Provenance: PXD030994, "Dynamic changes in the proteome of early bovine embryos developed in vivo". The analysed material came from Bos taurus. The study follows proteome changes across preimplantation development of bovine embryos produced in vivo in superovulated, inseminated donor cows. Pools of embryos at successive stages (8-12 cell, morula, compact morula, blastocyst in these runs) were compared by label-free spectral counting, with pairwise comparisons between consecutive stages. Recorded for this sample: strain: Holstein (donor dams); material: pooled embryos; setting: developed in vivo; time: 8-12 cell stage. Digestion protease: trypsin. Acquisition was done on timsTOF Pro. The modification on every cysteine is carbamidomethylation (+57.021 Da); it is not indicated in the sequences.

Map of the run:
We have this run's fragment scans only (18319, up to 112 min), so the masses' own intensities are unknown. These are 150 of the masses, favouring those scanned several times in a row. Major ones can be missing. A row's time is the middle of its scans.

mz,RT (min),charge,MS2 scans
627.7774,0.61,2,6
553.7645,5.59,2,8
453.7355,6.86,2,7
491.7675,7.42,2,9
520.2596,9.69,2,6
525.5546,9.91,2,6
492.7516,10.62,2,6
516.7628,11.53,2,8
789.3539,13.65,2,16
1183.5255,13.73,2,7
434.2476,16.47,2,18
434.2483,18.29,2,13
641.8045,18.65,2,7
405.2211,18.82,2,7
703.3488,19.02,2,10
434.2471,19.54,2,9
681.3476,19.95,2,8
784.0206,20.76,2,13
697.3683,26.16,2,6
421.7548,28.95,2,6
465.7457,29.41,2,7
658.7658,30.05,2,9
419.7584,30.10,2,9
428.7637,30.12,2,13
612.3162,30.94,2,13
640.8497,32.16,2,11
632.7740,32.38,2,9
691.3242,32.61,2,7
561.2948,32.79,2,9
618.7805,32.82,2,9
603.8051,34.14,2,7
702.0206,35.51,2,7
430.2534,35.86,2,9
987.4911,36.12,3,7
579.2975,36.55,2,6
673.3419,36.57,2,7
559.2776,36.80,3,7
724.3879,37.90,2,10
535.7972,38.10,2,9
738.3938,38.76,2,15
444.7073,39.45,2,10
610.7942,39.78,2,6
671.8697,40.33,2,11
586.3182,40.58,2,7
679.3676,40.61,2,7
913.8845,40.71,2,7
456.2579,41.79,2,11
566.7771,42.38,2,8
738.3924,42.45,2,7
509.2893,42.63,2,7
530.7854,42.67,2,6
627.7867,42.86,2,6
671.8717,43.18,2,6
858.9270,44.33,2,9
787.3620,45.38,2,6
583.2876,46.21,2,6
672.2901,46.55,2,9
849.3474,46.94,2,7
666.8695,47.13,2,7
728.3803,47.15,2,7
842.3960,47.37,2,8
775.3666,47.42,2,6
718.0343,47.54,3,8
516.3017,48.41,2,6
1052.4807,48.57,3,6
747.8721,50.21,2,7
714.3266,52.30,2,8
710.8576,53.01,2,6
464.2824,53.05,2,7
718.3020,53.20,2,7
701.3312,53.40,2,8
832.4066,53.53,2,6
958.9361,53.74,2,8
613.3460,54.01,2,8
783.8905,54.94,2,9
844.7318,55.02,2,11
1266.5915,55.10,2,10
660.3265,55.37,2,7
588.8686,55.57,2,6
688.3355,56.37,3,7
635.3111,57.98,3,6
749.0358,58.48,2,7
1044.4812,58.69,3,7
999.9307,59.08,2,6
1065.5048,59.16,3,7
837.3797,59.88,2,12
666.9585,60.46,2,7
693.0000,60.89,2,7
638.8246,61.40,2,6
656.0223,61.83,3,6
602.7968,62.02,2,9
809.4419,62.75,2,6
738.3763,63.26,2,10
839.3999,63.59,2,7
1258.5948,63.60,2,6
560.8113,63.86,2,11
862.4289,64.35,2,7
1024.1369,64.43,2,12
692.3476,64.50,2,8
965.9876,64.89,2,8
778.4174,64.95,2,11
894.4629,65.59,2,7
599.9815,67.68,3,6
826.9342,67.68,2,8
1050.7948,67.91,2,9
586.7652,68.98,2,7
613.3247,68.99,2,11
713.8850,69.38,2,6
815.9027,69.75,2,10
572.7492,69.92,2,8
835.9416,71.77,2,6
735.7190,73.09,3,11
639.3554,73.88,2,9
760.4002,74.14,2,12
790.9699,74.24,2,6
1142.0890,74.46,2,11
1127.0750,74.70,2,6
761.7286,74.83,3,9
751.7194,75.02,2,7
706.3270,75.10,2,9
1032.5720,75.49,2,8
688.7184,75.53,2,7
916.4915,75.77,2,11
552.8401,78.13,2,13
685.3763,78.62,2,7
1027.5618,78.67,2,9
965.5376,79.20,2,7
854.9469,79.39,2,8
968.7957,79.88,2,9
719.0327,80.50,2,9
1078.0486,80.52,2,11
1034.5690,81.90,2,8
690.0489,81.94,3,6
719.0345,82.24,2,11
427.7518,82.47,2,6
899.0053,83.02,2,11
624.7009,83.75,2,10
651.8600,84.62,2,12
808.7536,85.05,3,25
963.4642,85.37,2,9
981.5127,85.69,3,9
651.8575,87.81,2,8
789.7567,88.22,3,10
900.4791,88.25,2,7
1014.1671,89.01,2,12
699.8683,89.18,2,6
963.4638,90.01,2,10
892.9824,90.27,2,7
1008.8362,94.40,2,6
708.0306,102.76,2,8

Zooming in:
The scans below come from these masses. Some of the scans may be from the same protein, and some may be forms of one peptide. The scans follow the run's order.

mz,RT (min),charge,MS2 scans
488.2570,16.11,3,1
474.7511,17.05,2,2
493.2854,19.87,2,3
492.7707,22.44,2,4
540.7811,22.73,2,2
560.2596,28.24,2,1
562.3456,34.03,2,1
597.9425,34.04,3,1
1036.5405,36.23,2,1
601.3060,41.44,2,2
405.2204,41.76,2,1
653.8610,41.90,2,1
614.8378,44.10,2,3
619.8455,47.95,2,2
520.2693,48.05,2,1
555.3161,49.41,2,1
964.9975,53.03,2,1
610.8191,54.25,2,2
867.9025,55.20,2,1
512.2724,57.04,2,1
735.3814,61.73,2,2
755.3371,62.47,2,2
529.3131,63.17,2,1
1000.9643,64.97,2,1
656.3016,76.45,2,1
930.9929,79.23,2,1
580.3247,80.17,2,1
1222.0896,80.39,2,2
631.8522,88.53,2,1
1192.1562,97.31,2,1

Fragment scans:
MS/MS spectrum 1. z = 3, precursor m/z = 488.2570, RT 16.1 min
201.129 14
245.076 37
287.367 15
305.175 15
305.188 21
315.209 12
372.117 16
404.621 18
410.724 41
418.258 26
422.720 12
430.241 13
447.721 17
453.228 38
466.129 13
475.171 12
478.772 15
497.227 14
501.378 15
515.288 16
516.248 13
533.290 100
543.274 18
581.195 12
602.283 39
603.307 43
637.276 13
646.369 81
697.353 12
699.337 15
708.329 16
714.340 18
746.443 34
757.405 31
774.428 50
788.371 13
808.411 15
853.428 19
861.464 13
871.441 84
Peak annotations: -
Proposed sequence: none found

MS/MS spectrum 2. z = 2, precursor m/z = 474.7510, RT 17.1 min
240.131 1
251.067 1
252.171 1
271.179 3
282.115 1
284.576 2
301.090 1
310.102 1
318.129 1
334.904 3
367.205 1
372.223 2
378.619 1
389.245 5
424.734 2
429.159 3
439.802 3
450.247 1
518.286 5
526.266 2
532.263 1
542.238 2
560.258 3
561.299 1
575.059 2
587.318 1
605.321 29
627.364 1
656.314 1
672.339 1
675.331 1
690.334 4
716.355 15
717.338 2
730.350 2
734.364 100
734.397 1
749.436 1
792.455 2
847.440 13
Peak annotations: y3 at 389.25; y4 at 518.29; y5 at 605.32; y6 at 734.36; y7 at 847.44; b5 at 560.26; y2-NH3 at 271.18; y3-NH3 at 372.22; y5-H2O at 587.32; y6-H2O at 716.36; y6-NH3 at 717.34; b5-H2O at 542.24; internal SET at 318.13
Proposed sequence: TIESETLR
Confidence in the match: confident, 99%

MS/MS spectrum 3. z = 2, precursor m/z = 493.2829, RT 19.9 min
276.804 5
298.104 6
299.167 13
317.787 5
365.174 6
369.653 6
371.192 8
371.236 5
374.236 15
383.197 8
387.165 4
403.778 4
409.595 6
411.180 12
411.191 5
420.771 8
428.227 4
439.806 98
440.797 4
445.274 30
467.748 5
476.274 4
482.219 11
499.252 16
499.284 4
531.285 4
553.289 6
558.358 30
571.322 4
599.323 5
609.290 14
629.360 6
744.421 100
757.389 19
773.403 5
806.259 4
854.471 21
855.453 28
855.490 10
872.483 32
Peak annotations: y3 at 374.24; y4 at 445.27; y5 at 558.36; y7 at 744.42; y8 at 872.48; b3 at 299.17; y8-H2O at 854.47; y8-NH3 at 855.45; y8-NH3++ at 428.23; b4-NH3 at 411.19; internal GEIA at 371.19
Proposed sequence: LQGEIAQVK
Confidence in the match: confident, 99%

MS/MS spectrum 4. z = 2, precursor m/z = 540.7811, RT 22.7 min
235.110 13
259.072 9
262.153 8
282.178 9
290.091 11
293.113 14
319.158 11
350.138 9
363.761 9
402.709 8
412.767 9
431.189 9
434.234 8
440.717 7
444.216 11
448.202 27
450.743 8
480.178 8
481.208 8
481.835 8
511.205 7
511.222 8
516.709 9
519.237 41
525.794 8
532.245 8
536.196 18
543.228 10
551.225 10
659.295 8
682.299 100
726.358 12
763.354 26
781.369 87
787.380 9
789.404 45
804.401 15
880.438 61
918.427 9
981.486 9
Peak annotations: y3 at 319.16; y4 at 448.20; y5 at 519.24; y6 at 682.30; y7 at 781.37; y8 at 880.44; y8++ at 440.72; y9 at 981.49; y7-H2O at 763.35; b3-H2O at 282.18
Proposed sequence: VTVVYAEDGK
Confidence in the match: confident, 99%

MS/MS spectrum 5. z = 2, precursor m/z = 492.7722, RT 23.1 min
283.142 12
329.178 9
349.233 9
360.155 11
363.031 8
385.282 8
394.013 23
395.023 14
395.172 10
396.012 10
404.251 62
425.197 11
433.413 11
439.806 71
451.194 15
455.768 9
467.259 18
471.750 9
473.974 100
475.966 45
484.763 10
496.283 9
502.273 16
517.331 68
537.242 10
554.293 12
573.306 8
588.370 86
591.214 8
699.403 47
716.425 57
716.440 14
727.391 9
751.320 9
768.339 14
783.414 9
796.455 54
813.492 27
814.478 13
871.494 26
Peak annotations: y4 at 404.25; y5 at 517.33; y6 at 588.37; y7 at 716.43; y8 at 813.49; y7-NH3 at 699.40; y8-NH3 at 796.46; b6-NH3 at 451.19; internal GPQ at 283.14
Proposed sequence: GGGPQAISIGK
Confidence in the match: confident, 99%

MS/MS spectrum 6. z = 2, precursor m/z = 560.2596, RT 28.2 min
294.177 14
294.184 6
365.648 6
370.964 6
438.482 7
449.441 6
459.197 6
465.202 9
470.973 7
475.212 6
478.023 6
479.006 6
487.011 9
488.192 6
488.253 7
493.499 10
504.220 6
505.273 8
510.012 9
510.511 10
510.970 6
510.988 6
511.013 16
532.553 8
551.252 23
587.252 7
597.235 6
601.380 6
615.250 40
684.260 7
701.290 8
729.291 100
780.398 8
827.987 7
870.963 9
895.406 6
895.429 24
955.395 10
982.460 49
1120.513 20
Peak annotations: y2 at 294.18; y4 at 505.27; y6 at 780.40; y7 at 895.43; y8 at 982.46; b5 at 615.25; b6 at 729.29; y4-NH3 at 488.25; b5-H2O at 597.24; b8-H2O at 955.40; a5 at 587.25; precursor-H2O++ at 551.25
Proposed sequence: HSDFQNPFK
Confidence in the match: confident, 99%

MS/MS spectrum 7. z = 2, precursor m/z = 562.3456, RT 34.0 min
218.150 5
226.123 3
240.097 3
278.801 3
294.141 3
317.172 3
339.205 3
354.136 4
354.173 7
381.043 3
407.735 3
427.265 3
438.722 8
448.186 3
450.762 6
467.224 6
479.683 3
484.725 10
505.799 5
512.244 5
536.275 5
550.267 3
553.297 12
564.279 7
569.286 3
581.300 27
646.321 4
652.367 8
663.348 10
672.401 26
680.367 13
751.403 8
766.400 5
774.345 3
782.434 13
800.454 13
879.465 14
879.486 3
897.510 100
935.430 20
Peak annotations: y2 at 218.15; y6 at 672.40; y7 at 800.45; y8 at 897.51; y9++ at 505.80; internal PQQ at 354.17; internal PQQNL at 581.30; internal PQQNLV at 680.37
Proposed sequence: ILPQQNLVAK
Confidence in the match: confident, 99%

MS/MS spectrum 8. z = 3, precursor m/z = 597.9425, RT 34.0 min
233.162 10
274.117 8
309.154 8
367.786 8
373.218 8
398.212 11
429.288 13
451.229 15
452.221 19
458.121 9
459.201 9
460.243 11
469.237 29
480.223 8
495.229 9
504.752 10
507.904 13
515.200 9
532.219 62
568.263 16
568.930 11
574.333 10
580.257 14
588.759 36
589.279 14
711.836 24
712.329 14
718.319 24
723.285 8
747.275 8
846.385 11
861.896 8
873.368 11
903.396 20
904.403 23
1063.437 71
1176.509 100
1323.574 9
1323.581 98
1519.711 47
Peak annotations: y3 at 452.22; y4 at 589.28; y5 at 718.32; y6 at 846.39; y7 at 903.40; y8 at 1063.44; y8++ at 532.22; y9 at 1176.51; y9++ at 588.76; y10 at 1323.58; y11++ at 711.84; y12 at 1519.71; b6 at 469.24; y9-NH3++ at 580.26; b6-H2O at 451.23; b13-NH3 at 1323.57; internal LCGQ at 459.20
Proposed sequence: AGSGPVFLCGQEHYNR
Confidence in the match: confident, 99%

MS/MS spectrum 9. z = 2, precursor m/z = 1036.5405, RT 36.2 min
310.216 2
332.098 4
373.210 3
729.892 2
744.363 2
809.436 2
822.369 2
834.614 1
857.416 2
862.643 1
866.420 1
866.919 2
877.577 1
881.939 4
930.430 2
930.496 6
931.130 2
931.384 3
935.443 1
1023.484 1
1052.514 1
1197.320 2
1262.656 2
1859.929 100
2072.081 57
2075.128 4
Peak annotations: y3 at 373.21; y7 at 809.44; y16++ at 881.94; y17 at 1859.93; b3 at 310.22; precursor at 2072.08
Proposed sequence: VIPPPGQTEDTKPIPEPEK
Confidence in the match: tentative, 60%

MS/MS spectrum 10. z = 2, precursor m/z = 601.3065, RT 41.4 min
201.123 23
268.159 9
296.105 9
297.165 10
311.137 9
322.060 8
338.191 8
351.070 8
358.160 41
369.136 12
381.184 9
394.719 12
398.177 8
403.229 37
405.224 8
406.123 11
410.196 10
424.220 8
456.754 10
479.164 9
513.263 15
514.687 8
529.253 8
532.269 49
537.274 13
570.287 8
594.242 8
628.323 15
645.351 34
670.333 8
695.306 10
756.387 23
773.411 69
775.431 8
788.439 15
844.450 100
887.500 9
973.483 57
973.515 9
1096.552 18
Peak annotations: y4 at 403.23; y5 at 532.27; y6 at 645.35; y7 at 773.41; y8 at 844.45; y9 at 973.48; b3 at 358.16; b6 at 670.33; y6-NH3 at 628.32; y7-NH3 at 756.39; a2 at 201.12
Proposed sequence: DLEAQIEAANK
Confidence in the match: confident, 99%

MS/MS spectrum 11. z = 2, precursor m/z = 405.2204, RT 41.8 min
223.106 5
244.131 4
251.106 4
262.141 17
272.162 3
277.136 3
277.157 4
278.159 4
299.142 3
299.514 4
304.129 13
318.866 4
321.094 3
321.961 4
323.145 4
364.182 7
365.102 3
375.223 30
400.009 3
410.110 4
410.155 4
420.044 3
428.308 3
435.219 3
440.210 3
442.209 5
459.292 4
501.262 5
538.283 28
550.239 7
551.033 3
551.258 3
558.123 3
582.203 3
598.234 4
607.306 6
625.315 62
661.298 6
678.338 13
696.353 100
Peak annotations: y2 at 262.14; y3 at 375.22; y4 at 538.28; y5 at 625.32; y6 at 696.35; b3 at 272.16; b4 at 435.22; y2-H2O at 244.13; y5-H2O at 607.31; y6-H2O at 678.34; internal SYL at 364.18
Proposed sequence: LASYLDK
Confidence in the match: confident, 99%

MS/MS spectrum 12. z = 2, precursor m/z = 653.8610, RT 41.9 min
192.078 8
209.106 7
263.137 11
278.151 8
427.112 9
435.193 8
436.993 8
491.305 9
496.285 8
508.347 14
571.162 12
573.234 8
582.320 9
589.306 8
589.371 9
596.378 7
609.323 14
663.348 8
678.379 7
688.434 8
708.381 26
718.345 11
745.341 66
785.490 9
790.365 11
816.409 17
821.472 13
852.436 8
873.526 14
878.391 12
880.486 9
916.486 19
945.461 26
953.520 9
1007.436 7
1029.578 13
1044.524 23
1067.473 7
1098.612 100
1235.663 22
Peak annotations: y2 at 278.15; y5 at 589.37; y6 at 688.43; y7 at 785.49; y10 at 1098.61; y11 at 1235.66; b2 at 209.11; b4 at 435.19; b7 at 718.35; b9 at 916.49; b10 at 1029.58; y11-H2O++ at 609.32; internal PVVVL at 508.35
Proposed sequence: AHPESPVVVLMK
Confidence in the match: confident, 99%

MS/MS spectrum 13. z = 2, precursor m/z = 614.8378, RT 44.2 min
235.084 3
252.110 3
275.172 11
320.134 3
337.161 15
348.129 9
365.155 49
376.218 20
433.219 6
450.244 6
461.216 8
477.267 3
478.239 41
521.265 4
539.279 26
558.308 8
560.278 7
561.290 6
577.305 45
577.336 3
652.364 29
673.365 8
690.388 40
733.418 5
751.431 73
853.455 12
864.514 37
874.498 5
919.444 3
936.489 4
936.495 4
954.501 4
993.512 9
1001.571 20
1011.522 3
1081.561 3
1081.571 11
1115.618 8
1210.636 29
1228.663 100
Peak annotations: y3 at 275.17; y4 at 376.22; y5 at 539.28; y6 at 652.36; y7 at 751.43; y8 at 864.51; y9 at 1001.57; y10 at 1115.62; y10++ at 558.31; b3 at 365.16; b4 at 478.24; b5 at 577.31; b6 at 690.39; b7 at 853.46; b8 at 954.50; b9 at 1011.52; y5-H2O at 521.27; y7-H2O at 733.42; b3-NH3 at 348.13; b4-NH3 at 461.22; b5-NH3 at 560.28; b6-NH3 at 673.37; b8-H2O at 936.50; b9-H2O at 993.51; a3 at 337.16; a4 at 450.24; precursor at 1228.66; internal NH at 252.11; internal VLYT at 477.27
Proposed sequence: (ac)-ANHIVLYTGAK
Confidence in the match: confident, 99%

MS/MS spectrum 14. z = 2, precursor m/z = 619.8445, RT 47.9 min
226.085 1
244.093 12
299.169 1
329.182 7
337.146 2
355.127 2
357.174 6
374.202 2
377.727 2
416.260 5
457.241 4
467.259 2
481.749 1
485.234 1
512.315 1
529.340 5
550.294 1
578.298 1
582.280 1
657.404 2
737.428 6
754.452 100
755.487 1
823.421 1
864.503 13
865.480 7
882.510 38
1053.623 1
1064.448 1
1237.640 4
Peak annotations: y3 at 416.26; y4 at 529.34; y5 at 657.40; y6 at 754.45; y6++ at 377.73; y7 at 882.51; b3 at 244.09; b4 at 357.17; b5 at 485.23; b6 at 582.28; b8 at 823.42; y4-NH3 at 512.32; y6-NH3 at 737.43; y7-NH3 at 865.48; b3-H2O at 226.09; a4 at 329.18; a5 at 457.24; internal GIQ at 299.17; internal IQPQ at 467.26
Proposed sequence: DAGIQPQLQIR
Confidence in the match: confident, 99%

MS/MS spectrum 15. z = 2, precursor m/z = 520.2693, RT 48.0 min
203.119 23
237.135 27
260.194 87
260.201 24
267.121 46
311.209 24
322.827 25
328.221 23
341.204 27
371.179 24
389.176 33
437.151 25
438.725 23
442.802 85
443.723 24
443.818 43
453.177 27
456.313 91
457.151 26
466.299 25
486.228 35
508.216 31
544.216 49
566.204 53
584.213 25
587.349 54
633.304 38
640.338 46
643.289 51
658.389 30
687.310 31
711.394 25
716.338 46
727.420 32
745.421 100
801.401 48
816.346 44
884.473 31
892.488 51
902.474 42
Peak annotations: y2 at 260.19; y4 at 456.31; y5 at 587.35; y6 at 658.39; y7 at 745.42; y8 at 892.49; b4 at 453.18; b5 at 584.21; y7-H2O at 727.42; b4-CH4SO at 389.18; b5-H2O at 566.20; b7-CH4SO at 716.34
Proposed sequence: M(ox)FSAMPVIK
Confidence in the match: confident, 99%

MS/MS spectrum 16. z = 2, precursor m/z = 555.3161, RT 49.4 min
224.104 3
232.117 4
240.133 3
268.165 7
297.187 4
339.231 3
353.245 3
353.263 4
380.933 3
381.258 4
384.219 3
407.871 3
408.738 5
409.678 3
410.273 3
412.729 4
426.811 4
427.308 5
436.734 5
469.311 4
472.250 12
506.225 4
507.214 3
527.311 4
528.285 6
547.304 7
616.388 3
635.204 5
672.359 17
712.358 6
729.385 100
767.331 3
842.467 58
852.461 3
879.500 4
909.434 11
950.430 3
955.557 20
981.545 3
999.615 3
Peak annotations: y4 at 472.25; y6 at 672.36; y7 at 729.39; y8 at 842.47; y9 at 955.56; b3 at 268.17; y7-NH3 at 712.36; y8-H2O++ at 412.73
Proposed sequence: GPLIGSLPEAR
Confidence in the match: confident, 99%

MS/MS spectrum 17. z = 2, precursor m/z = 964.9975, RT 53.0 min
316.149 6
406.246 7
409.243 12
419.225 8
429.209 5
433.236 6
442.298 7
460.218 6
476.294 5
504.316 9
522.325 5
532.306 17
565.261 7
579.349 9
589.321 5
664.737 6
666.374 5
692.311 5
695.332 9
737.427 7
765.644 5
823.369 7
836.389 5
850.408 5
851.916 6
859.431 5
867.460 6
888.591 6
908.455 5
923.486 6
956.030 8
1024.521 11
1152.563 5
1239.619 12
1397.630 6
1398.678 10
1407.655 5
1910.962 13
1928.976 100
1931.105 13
Peak annotations: y3 at 409.24; y4 at 522.33; y5 at 579.35; y6 at 666.37; y7 at 737.43; y9 at 923.49; y10 at 1024.52; y11 at 1152.56; y12 at 1239.62; y18++ at 908.46; b4 at 433.24; b5 at 532.31; b6 at 589.32; b15 at 1407.66; y4-H2O at 504.32; y17-NH3++ at 850.41; precursor at 1928.98; internal VGYV at 419.23
Proposed sequence: IVGYVGTSQTGEASGIYVK
Confidence in the match: confident, 99%

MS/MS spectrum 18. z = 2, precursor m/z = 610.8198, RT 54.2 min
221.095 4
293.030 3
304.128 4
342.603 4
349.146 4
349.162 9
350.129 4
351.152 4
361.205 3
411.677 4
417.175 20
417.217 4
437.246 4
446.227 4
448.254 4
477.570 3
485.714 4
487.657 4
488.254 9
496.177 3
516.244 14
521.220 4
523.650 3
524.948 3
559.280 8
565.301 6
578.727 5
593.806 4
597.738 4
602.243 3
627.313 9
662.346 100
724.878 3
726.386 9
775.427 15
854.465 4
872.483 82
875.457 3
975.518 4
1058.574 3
Peak annotations: y3 at 361.21; y5 at 565.30; y6 at 662.35; y7 at 775.43; y8 at 872.48; b2 at 221.10; b3 at 349.15; b5 at 559.28; y8-H2O at 854.47; internal PGFD at 417.18; internal PGFDV at 516.24
Proposed sequence: YGQPLPGFDVK
Confidence in the match: confident, 99%

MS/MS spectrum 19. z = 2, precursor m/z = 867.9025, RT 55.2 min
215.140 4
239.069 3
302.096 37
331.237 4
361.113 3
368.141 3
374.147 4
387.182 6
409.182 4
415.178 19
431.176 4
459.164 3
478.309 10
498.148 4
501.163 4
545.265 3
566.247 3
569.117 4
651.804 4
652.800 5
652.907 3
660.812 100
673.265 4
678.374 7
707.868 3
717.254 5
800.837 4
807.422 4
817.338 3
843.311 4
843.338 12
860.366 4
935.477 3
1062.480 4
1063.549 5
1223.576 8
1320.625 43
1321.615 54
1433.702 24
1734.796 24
Peak annotations: y3 at 331.24; y4 at 478.31; y6 at 678.37; y7 at 807.42; y8 at 935.48; y9 at 1063.55; y10 at 1223.58; y11 at 1320.63; y11++ at 660.81; y12 at 1433.70; b3 at 302.10; b4 at 415.18; y11-H2O++ at 651.80; precursor at 1734.80
Proposed sequence: GDELPCQQEEAFLAK
Confidence in the match: confident, 99%

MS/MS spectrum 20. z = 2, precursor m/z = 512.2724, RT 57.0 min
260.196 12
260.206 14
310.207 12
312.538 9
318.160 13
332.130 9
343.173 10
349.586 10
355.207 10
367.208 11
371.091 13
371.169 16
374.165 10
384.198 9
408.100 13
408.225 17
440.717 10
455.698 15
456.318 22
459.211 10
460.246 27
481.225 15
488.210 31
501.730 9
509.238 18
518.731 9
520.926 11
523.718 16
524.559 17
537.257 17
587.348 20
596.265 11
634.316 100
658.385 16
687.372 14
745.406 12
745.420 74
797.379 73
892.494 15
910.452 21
Compared with scan 15, the neutral mass is about 15.99 Da lighter. Shared peaks include that scan's y2, y4, y5, y6, y7 and y8.
Peak annotations: y2 at 260.20; y4 at 456.32; y5 at 587.35; y6 at 658.39; y7 at 745.42; y8 at 892.49
Proposed sequence: MFSAMPVIK
Confidence in the match: confident, 99%

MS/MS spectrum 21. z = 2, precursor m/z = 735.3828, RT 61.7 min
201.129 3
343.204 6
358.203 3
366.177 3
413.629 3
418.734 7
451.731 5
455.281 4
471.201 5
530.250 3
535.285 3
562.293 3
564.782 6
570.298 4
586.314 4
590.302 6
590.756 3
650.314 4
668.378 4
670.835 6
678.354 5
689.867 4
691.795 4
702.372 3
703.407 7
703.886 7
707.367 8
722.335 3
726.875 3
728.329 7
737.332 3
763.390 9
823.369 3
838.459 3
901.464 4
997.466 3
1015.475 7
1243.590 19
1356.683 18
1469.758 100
Peak annotations: y5 at 535.29; y6 at 650.31; y7 at 763.39; y9 at 1015.48; y10++ at 564.78; y11 at 1243.59; y12 at 1356.68; b4 at 455.28; b5 at 570.30; b6 at 707.37; y4-CH4SO at 358.20; y6-CH4SO at 586.31; y9-H2O at 997.47; precursor-NH3++ at 726.88; precursor at 1469.76
Proposed sequence: ILDIDHIDLAM(ox)GK
Confidence in the match: confident, 99%

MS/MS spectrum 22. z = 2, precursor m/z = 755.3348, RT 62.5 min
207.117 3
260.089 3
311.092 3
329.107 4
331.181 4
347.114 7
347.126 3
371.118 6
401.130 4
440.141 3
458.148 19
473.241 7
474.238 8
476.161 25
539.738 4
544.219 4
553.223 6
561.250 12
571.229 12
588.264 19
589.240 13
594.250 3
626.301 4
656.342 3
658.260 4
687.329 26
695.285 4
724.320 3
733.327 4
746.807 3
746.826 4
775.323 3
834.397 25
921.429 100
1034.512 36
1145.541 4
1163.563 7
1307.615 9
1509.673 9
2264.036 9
Peak annotations: y3 at 473.24; y4 at 588.26; y5 at 687.33; y6 at 834.40; y7 at 921.43; y8 at 1034.51; y9 at 1163.56; y11 at 1307.62; b3 at 260.09; b4 at 347.11; b5 at 476.16; b6 at 589.24; y9-H2O at 1145.54; b4-H2O at 329.11; b5-H2O at 458.15; b6-H2O at 571.23; b7-H2O at 658.26; a6 at 561.25; precursor-NH3++ at 746.83; precursor at 1509.67
Proposed sequence: SDGSEISFVDYYK
Confidence in the match: confident, 99%

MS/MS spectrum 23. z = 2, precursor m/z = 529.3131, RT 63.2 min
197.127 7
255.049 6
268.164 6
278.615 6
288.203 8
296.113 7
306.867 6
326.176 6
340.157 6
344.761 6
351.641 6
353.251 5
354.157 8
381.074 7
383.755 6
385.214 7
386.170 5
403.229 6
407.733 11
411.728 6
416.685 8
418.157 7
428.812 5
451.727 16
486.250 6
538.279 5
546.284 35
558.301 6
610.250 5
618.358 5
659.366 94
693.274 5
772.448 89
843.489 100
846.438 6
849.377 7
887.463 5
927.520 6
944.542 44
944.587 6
Peak annotations: y2 at 288.20; y4 at 546.28; y5 at 659.37; y6 at 772.45; y7 at 843.49; y8 at 944.54; y8-NH3 at 927.52; b2-H2O at 197.13; b3-H2O at 268.16
Proposed sequence: LTAILEELR
Confidence in the match: confident, 99%

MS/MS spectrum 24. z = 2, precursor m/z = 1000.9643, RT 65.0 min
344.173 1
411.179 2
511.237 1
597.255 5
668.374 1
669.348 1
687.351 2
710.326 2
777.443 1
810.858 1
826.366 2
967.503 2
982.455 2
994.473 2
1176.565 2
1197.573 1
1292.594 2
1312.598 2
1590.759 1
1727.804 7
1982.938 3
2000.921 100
Peak annotations: y11 at 1176.57; y14 at 1590.76; y15 at 1727.80; b3 at 411.18; b4 at 597.26; precursor at 2000.92
Proposed sequence: SWHWLDGEDTAVQETVK
Confidence in the match: fairly confident, 90%

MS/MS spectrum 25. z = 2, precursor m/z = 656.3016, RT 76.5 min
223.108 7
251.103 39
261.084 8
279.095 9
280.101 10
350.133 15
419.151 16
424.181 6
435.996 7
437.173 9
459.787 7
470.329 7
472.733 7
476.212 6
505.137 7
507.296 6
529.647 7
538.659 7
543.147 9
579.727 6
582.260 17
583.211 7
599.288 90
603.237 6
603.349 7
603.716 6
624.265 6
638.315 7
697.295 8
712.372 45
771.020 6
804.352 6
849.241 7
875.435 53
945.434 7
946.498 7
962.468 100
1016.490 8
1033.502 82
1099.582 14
Peak annotations: y4 at 599.29; y5 at 712.37; y6 at 875.44; y7 at 962.47; y8 at 1033.50; b2 at 279.10; b3 at 350.13; y4-NH3 at 582.26; y7-NH3 at 945.43; y7-H2O++ at 472.73; y8-NH3 at 1016.49; b2-H2O at 261.08; b4-H2O at 419.15; a2 at 251.10
Proposed sequence: DYASYLNYFR
Confidence in the match: confident, 99%

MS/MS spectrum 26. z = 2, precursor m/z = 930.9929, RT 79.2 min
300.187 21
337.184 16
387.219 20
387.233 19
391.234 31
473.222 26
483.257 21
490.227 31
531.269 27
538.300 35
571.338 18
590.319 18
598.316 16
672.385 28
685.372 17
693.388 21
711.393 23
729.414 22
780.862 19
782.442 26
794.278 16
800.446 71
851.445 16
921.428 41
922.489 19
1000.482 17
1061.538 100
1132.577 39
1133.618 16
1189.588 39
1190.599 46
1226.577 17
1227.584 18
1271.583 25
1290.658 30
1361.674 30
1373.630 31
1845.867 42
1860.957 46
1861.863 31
Peak annotations: y3 at 391.23; y4 at 538.30; y9 at 1061.54; y9++ at 531.27; y10 at 1132.58; y11 at 1189.59; y12 at 1290.66; y13 at 1361.67; b3 at 300.19; b4 at 387.22; b6 at 571.34; b7 at 672.39; b8 at 729.41; b9 at 800.45; b8-H2O at 711.39; b9-H2O at 782.44; precursor-NH3++ at 922.49; y11 M+1 at 1190.60
Proposed sequence: SVISLATGAPNPNTFPFK
Confidence in the match: confident, 99%

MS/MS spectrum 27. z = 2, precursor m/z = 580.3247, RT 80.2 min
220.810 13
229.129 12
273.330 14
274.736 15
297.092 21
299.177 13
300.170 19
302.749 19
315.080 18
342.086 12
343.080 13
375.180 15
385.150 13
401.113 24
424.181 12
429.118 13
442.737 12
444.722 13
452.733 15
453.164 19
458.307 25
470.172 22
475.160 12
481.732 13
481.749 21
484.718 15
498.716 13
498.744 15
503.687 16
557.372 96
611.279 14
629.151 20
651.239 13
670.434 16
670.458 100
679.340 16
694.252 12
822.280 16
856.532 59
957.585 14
Peak annotations: y4 at 458.31; y5 at 557.37; y6 at 670.46; y7 at 856.53; y8 at 957.59
Proposed sequence: DSTWIVLGLR
Confidence in the match: confident, 99%

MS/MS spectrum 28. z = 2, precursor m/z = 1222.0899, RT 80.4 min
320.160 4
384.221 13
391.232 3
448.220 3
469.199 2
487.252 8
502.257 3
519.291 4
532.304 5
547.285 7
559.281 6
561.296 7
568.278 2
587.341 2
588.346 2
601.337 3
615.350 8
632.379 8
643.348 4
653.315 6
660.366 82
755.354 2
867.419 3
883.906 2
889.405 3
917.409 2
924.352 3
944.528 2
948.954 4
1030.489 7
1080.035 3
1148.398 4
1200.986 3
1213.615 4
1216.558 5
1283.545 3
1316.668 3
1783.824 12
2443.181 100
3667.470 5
Peak annotations: y5 at 653.32; y7 at 867.42; y8 at 1030.49; y9 at 1216.56; y15 at 1783.82; y16++ at 948.95; y18++ at 1080.04; b4 at 384.22; b5 at 547.29; b6 at 660.37; y15-NH3++ at 883.91; b6-NH3 at 643.35; a5 at 519.29; a6 at 632.38; precursor at 2443.18; internal PGQGE at 469.20
Proposed sequence: GVQVYLPGQGEVWYDVQSYQK
Confidence in the match: fairly confident, 90%

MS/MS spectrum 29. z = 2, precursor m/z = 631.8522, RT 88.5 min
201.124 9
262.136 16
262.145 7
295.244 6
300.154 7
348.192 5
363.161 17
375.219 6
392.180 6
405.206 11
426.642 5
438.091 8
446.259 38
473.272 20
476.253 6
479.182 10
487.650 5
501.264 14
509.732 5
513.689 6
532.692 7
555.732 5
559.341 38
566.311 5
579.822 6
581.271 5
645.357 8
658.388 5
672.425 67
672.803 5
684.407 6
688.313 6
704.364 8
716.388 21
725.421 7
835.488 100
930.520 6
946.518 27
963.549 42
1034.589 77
Peak annotations: y2 at 262.14; y3 at 375.22; y4 at 446.26; y5 at 559.34; y6 at 672.43; y7 at 835.49; y8 at 963.55; y9 at 1034.59; b3 at 300.15; b6 at 704.36; y8-NH3 at 946.52; y8-H2O++ at 473.27; a2 at 201.12; internal AQY at 363.16
Proposed sequence: DLAQYLLALDK
Confidence in the match: confident, 99%

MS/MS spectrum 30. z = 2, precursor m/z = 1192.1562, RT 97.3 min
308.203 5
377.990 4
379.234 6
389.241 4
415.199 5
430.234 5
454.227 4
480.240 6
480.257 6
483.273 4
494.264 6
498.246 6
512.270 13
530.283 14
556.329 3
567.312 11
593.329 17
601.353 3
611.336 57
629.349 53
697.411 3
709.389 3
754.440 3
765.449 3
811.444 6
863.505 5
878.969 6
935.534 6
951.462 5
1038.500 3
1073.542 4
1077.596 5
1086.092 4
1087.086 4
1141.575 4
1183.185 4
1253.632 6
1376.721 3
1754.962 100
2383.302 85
Peak annotations: y3 at 389.24; y13 at 1376.72; y17 at 1754.96; b5 at 530.28; b6 at 629.35; b5-H2O at 512.27; b6-H2O at 611.34; a6 at 601.35; precursor at 2383.30; internal PPLA at 379.23
Proposed sequence: LTVDTVPPLAAEGSVAVFNILEK
Confidence in the match: tentative, 60%

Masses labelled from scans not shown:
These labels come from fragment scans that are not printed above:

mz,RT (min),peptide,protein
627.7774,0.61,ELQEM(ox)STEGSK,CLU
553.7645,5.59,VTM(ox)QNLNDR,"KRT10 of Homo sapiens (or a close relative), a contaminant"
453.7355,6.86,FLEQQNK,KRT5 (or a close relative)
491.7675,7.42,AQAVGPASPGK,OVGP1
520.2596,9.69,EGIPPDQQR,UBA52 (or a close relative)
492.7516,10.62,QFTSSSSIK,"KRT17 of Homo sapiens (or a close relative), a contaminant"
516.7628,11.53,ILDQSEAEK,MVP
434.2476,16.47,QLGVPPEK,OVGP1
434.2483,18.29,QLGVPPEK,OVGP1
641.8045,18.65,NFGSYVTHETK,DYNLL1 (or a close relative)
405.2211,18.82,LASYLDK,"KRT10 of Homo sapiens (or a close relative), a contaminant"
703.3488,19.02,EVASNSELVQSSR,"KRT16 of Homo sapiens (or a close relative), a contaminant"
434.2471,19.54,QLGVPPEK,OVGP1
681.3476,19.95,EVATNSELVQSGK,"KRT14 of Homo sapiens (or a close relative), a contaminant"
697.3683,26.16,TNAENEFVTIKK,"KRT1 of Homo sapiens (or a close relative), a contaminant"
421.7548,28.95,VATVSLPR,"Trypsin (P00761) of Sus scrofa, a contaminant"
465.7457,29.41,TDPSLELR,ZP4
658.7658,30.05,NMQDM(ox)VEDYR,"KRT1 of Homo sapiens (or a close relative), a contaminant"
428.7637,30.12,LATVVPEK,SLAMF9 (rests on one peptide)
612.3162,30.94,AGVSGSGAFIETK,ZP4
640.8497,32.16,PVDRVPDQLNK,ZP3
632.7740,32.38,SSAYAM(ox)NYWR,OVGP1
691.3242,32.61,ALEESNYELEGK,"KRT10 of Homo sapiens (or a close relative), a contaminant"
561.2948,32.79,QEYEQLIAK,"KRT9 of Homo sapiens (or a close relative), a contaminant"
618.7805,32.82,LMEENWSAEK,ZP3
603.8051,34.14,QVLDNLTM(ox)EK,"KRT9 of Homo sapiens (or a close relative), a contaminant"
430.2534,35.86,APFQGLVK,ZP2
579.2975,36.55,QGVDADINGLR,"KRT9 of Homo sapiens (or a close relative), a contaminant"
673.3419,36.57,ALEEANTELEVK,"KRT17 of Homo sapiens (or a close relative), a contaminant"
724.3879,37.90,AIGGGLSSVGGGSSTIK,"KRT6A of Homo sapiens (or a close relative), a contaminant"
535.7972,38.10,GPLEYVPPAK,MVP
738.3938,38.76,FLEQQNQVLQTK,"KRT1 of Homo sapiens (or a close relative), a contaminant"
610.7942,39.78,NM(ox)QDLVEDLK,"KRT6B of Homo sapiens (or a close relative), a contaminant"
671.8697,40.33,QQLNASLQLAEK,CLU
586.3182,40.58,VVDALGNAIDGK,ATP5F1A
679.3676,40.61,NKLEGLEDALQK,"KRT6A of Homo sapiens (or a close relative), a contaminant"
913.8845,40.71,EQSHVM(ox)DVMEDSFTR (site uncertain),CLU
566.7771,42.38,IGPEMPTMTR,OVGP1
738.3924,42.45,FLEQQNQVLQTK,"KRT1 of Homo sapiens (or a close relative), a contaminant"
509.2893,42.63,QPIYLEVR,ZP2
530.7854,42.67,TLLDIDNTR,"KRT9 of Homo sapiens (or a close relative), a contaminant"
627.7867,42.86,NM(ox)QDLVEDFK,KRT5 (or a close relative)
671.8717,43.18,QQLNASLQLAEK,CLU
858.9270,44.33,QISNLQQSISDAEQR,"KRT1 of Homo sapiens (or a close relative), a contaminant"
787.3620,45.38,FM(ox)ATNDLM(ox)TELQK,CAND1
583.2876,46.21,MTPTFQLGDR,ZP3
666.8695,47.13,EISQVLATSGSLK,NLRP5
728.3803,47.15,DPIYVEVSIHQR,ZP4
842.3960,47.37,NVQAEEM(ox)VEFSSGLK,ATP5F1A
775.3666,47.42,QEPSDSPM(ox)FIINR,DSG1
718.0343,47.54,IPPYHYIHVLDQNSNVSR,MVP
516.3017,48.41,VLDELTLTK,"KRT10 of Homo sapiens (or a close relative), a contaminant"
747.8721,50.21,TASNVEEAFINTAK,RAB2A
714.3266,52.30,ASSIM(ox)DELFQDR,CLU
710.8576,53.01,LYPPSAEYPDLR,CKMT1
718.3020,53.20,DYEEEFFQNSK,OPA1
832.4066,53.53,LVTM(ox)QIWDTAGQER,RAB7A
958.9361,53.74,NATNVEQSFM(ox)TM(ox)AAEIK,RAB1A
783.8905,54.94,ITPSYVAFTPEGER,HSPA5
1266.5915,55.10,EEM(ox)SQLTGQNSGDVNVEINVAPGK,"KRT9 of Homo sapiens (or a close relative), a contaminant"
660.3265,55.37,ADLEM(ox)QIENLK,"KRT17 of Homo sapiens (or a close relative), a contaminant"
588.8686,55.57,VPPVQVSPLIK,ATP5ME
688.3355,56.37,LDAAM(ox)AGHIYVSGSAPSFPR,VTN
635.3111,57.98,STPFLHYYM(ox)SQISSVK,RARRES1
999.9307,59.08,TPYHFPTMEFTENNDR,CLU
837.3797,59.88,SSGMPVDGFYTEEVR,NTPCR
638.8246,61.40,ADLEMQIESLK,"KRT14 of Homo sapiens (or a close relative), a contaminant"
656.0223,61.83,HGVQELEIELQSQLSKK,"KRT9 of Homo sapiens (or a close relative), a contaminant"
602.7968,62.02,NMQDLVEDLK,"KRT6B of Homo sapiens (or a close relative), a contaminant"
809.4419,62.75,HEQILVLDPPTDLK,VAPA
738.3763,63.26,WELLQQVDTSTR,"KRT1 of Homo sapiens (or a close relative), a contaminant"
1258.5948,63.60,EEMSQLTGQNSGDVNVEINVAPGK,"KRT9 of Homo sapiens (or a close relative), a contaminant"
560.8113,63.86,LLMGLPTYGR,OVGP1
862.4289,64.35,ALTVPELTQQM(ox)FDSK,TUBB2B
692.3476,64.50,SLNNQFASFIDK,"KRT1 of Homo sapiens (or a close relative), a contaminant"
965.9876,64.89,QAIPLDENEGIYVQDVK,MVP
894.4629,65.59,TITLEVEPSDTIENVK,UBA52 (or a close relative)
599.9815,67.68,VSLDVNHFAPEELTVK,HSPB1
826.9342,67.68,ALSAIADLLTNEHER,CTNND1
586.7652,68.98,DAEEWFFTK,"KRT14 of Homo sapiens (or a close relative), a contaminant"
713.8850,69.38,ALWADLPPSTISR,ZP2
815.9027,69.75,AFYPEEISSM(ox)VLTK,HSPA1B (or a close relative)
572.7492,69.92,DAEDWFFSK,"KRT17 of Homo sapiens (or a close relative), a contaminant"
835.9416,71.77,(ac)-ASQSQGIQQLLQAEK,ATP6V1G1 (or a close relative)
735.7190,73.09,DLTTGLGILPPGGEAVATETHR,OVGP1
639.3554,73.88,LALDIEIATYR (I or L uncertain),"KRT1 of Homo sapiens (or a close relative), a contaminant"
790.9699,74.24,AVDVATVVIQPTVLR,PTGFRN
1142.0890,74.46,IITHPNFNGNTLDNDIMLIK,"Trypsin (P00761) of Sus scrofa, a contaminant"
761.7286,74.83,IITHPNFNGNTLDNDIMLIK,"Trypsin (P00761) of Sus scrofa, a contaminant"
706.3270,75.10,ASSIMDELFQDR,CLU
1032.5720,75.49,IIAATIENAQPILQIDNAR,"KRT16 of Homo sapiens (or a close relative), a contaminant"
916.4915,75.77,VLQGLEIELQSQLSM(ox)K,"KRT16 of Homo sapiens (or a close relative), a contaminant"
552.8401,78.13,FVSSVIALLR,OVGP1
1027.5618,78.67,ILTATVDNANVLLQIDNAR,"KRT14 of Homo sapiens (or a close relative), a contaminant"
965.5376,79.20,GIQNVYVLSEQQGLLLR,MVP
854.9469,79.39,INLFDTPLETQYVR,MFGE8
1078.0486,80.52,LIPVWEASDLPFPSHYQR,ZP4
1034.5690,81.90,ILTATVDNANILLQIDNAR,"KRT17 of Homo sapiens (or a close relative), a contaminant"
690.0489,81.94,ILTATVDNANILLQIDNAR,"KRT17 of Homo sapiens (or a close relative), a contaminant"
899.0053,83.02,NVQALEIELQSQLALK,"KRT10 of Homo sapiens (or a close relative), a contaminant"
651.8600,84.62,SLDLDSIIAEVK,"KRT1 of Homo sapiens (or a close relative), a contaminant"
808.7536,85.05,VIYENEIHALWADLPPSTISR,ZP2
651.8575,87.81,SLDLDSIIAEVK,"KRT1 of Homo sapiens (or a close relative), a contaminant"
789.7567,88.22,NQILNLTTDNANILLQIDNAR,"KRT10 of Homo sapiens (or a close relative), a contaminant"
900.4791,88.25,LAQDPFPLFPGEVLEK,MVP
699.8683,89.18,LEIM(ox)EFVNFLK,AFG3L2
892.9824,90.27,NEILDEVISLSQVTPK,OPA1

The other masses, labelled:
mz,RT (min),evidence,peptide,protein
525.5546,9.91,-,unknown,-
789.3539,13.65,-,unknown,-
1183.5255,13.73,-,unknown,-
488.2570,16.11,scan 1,unknown,-
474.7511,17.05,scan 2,TIESETLR,TIMM44
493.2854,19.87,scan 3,LQGEIAQVK,KRT2 (or a close relative)
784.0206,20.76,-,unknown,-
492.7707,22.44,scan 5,GGGPQAISIGK,TLL2
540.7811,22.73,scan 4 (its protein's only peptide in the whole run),VTVVYAEDGK,PON1 (rests on one peptide)
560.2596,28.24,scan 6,HSDFQNPFK,CCDC134
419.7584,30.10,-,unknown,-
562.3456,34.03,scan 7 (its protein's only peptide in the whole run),ILPQQNLVAK,PROM2 (rests on one peptide)
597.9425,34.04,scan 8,AGSGPVFLCGQEHYNR,NPM2
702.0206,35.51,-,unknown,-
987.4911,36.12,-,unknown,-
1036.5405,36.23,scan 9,VIPPPGQTEDTKPIPEPEK (uncertain),"HYOU1, if the peptide is right"
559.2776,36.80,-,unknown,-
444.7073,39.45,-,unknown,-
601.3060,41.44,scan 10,DLEAQIEAANK,MYH10
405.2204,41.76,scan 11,LASYLDK,"KRT10 of Homo sapiens (or a close relative), a contaminant"
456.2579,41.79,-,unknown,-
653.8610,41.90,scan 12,AHPESPVVVLMK,A4GALT
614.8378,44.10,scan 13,(ac)-ANHIVLYTGAK,a variant or close relative of AKR1B1
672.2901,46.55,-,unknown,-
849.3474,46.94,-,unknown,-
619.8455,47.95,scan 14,DAGIQPQLQIR,HYOU1
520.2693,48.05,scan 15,M(ox)FSAMPVIK,GAS6
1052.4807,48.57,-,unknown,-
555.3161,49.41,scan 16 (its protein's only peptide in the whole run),GPLIGSLPEAR,QPCTL (rests on one peptide)
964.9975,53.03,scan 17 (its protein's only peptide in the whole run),IVGYVGTSQTGEASGIYVK,PATJ (rests on one peptide)
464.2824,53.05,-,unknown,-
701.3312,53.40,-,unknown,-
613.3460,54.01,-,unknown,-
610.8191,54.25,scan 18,YGQPLPGFDVK,IGFBP3
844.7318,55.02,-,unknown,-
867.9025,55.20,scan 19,GDELPCQQEEAFLAK,NBR1
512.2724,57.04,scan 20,MFSAMPVIK,GAS6
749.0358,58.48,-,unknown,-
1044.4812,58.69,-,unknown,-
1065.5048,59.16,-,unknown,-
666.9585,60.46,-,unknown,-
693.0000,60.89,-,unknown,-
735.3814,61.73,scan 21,ILDIDHIDLAM(ox)GK,TIMM44
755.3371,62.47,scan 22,SDGSEISFVDYYK,PIWIL3
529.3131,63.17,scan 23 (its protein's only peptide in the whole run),LTAILEELR,TMCC3 (rests on one peptide)
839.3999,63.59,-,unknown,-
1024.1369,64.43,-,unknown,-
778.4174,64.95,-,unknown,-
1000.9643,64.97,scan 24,SWHWLDGEDTAVQETVK,GAS6
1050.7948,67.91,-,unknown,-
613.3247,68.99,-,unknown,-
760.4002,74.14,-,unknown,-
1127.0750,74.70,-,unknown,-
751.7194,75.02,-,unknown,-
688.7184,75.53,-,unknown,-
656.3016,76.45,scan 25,DYASYLNYFR,FUT3
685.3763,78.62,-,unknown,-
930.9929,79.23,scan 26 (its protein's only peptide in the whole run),SVISLATGAPNPNTFPFK,AADAT (rests on one peptide)
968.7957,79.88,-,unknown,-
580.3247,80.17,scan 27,DSTWIVLGLR,GAS6
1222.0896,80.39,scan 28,GVQVYLPGQGEVWYDVQSYQK,GANAB
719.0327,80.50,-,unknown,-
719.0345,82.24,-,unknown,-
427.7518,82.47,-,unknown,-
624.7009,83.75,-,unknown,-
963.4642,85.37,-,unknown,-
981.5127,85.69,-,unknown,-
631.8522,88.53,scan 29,DLAQYLLALDK,FUT3
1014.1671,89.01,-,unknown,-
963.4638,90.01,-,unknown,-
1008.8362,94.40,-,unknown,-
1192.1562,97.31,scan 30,LTVDTVPPLAAEGSVAVFNILEK (uncertain),"Ig-like domain-containing protein (A0A3Q1N5Z4), if the peptide is right"
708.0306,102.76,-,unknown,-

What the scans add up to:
- Scans 2 and 21: 2 peptides of Mitochondrial import inner membrane translocase subunit TIM44 (TIMM44, E1B844). These scans cover residues 108-115 and 371-383 of its 459 residues.
- Scans 15, 20, 24 and 27: 3 peptides of Growth arrest-specific protein 6 (GAS6, A0AAA9SCN2). These scans cover residues 295-303, 337-346 and 442-458 of its 671 residues.
- Scans 25 and 29: 2 peptides of 3-galactosyl-N-acetylglucosaminide 4-alpha-L-fucosyltransferase FUT3 (FUT3, Q11126). These scans cover residues 305-325 of its 365 residues.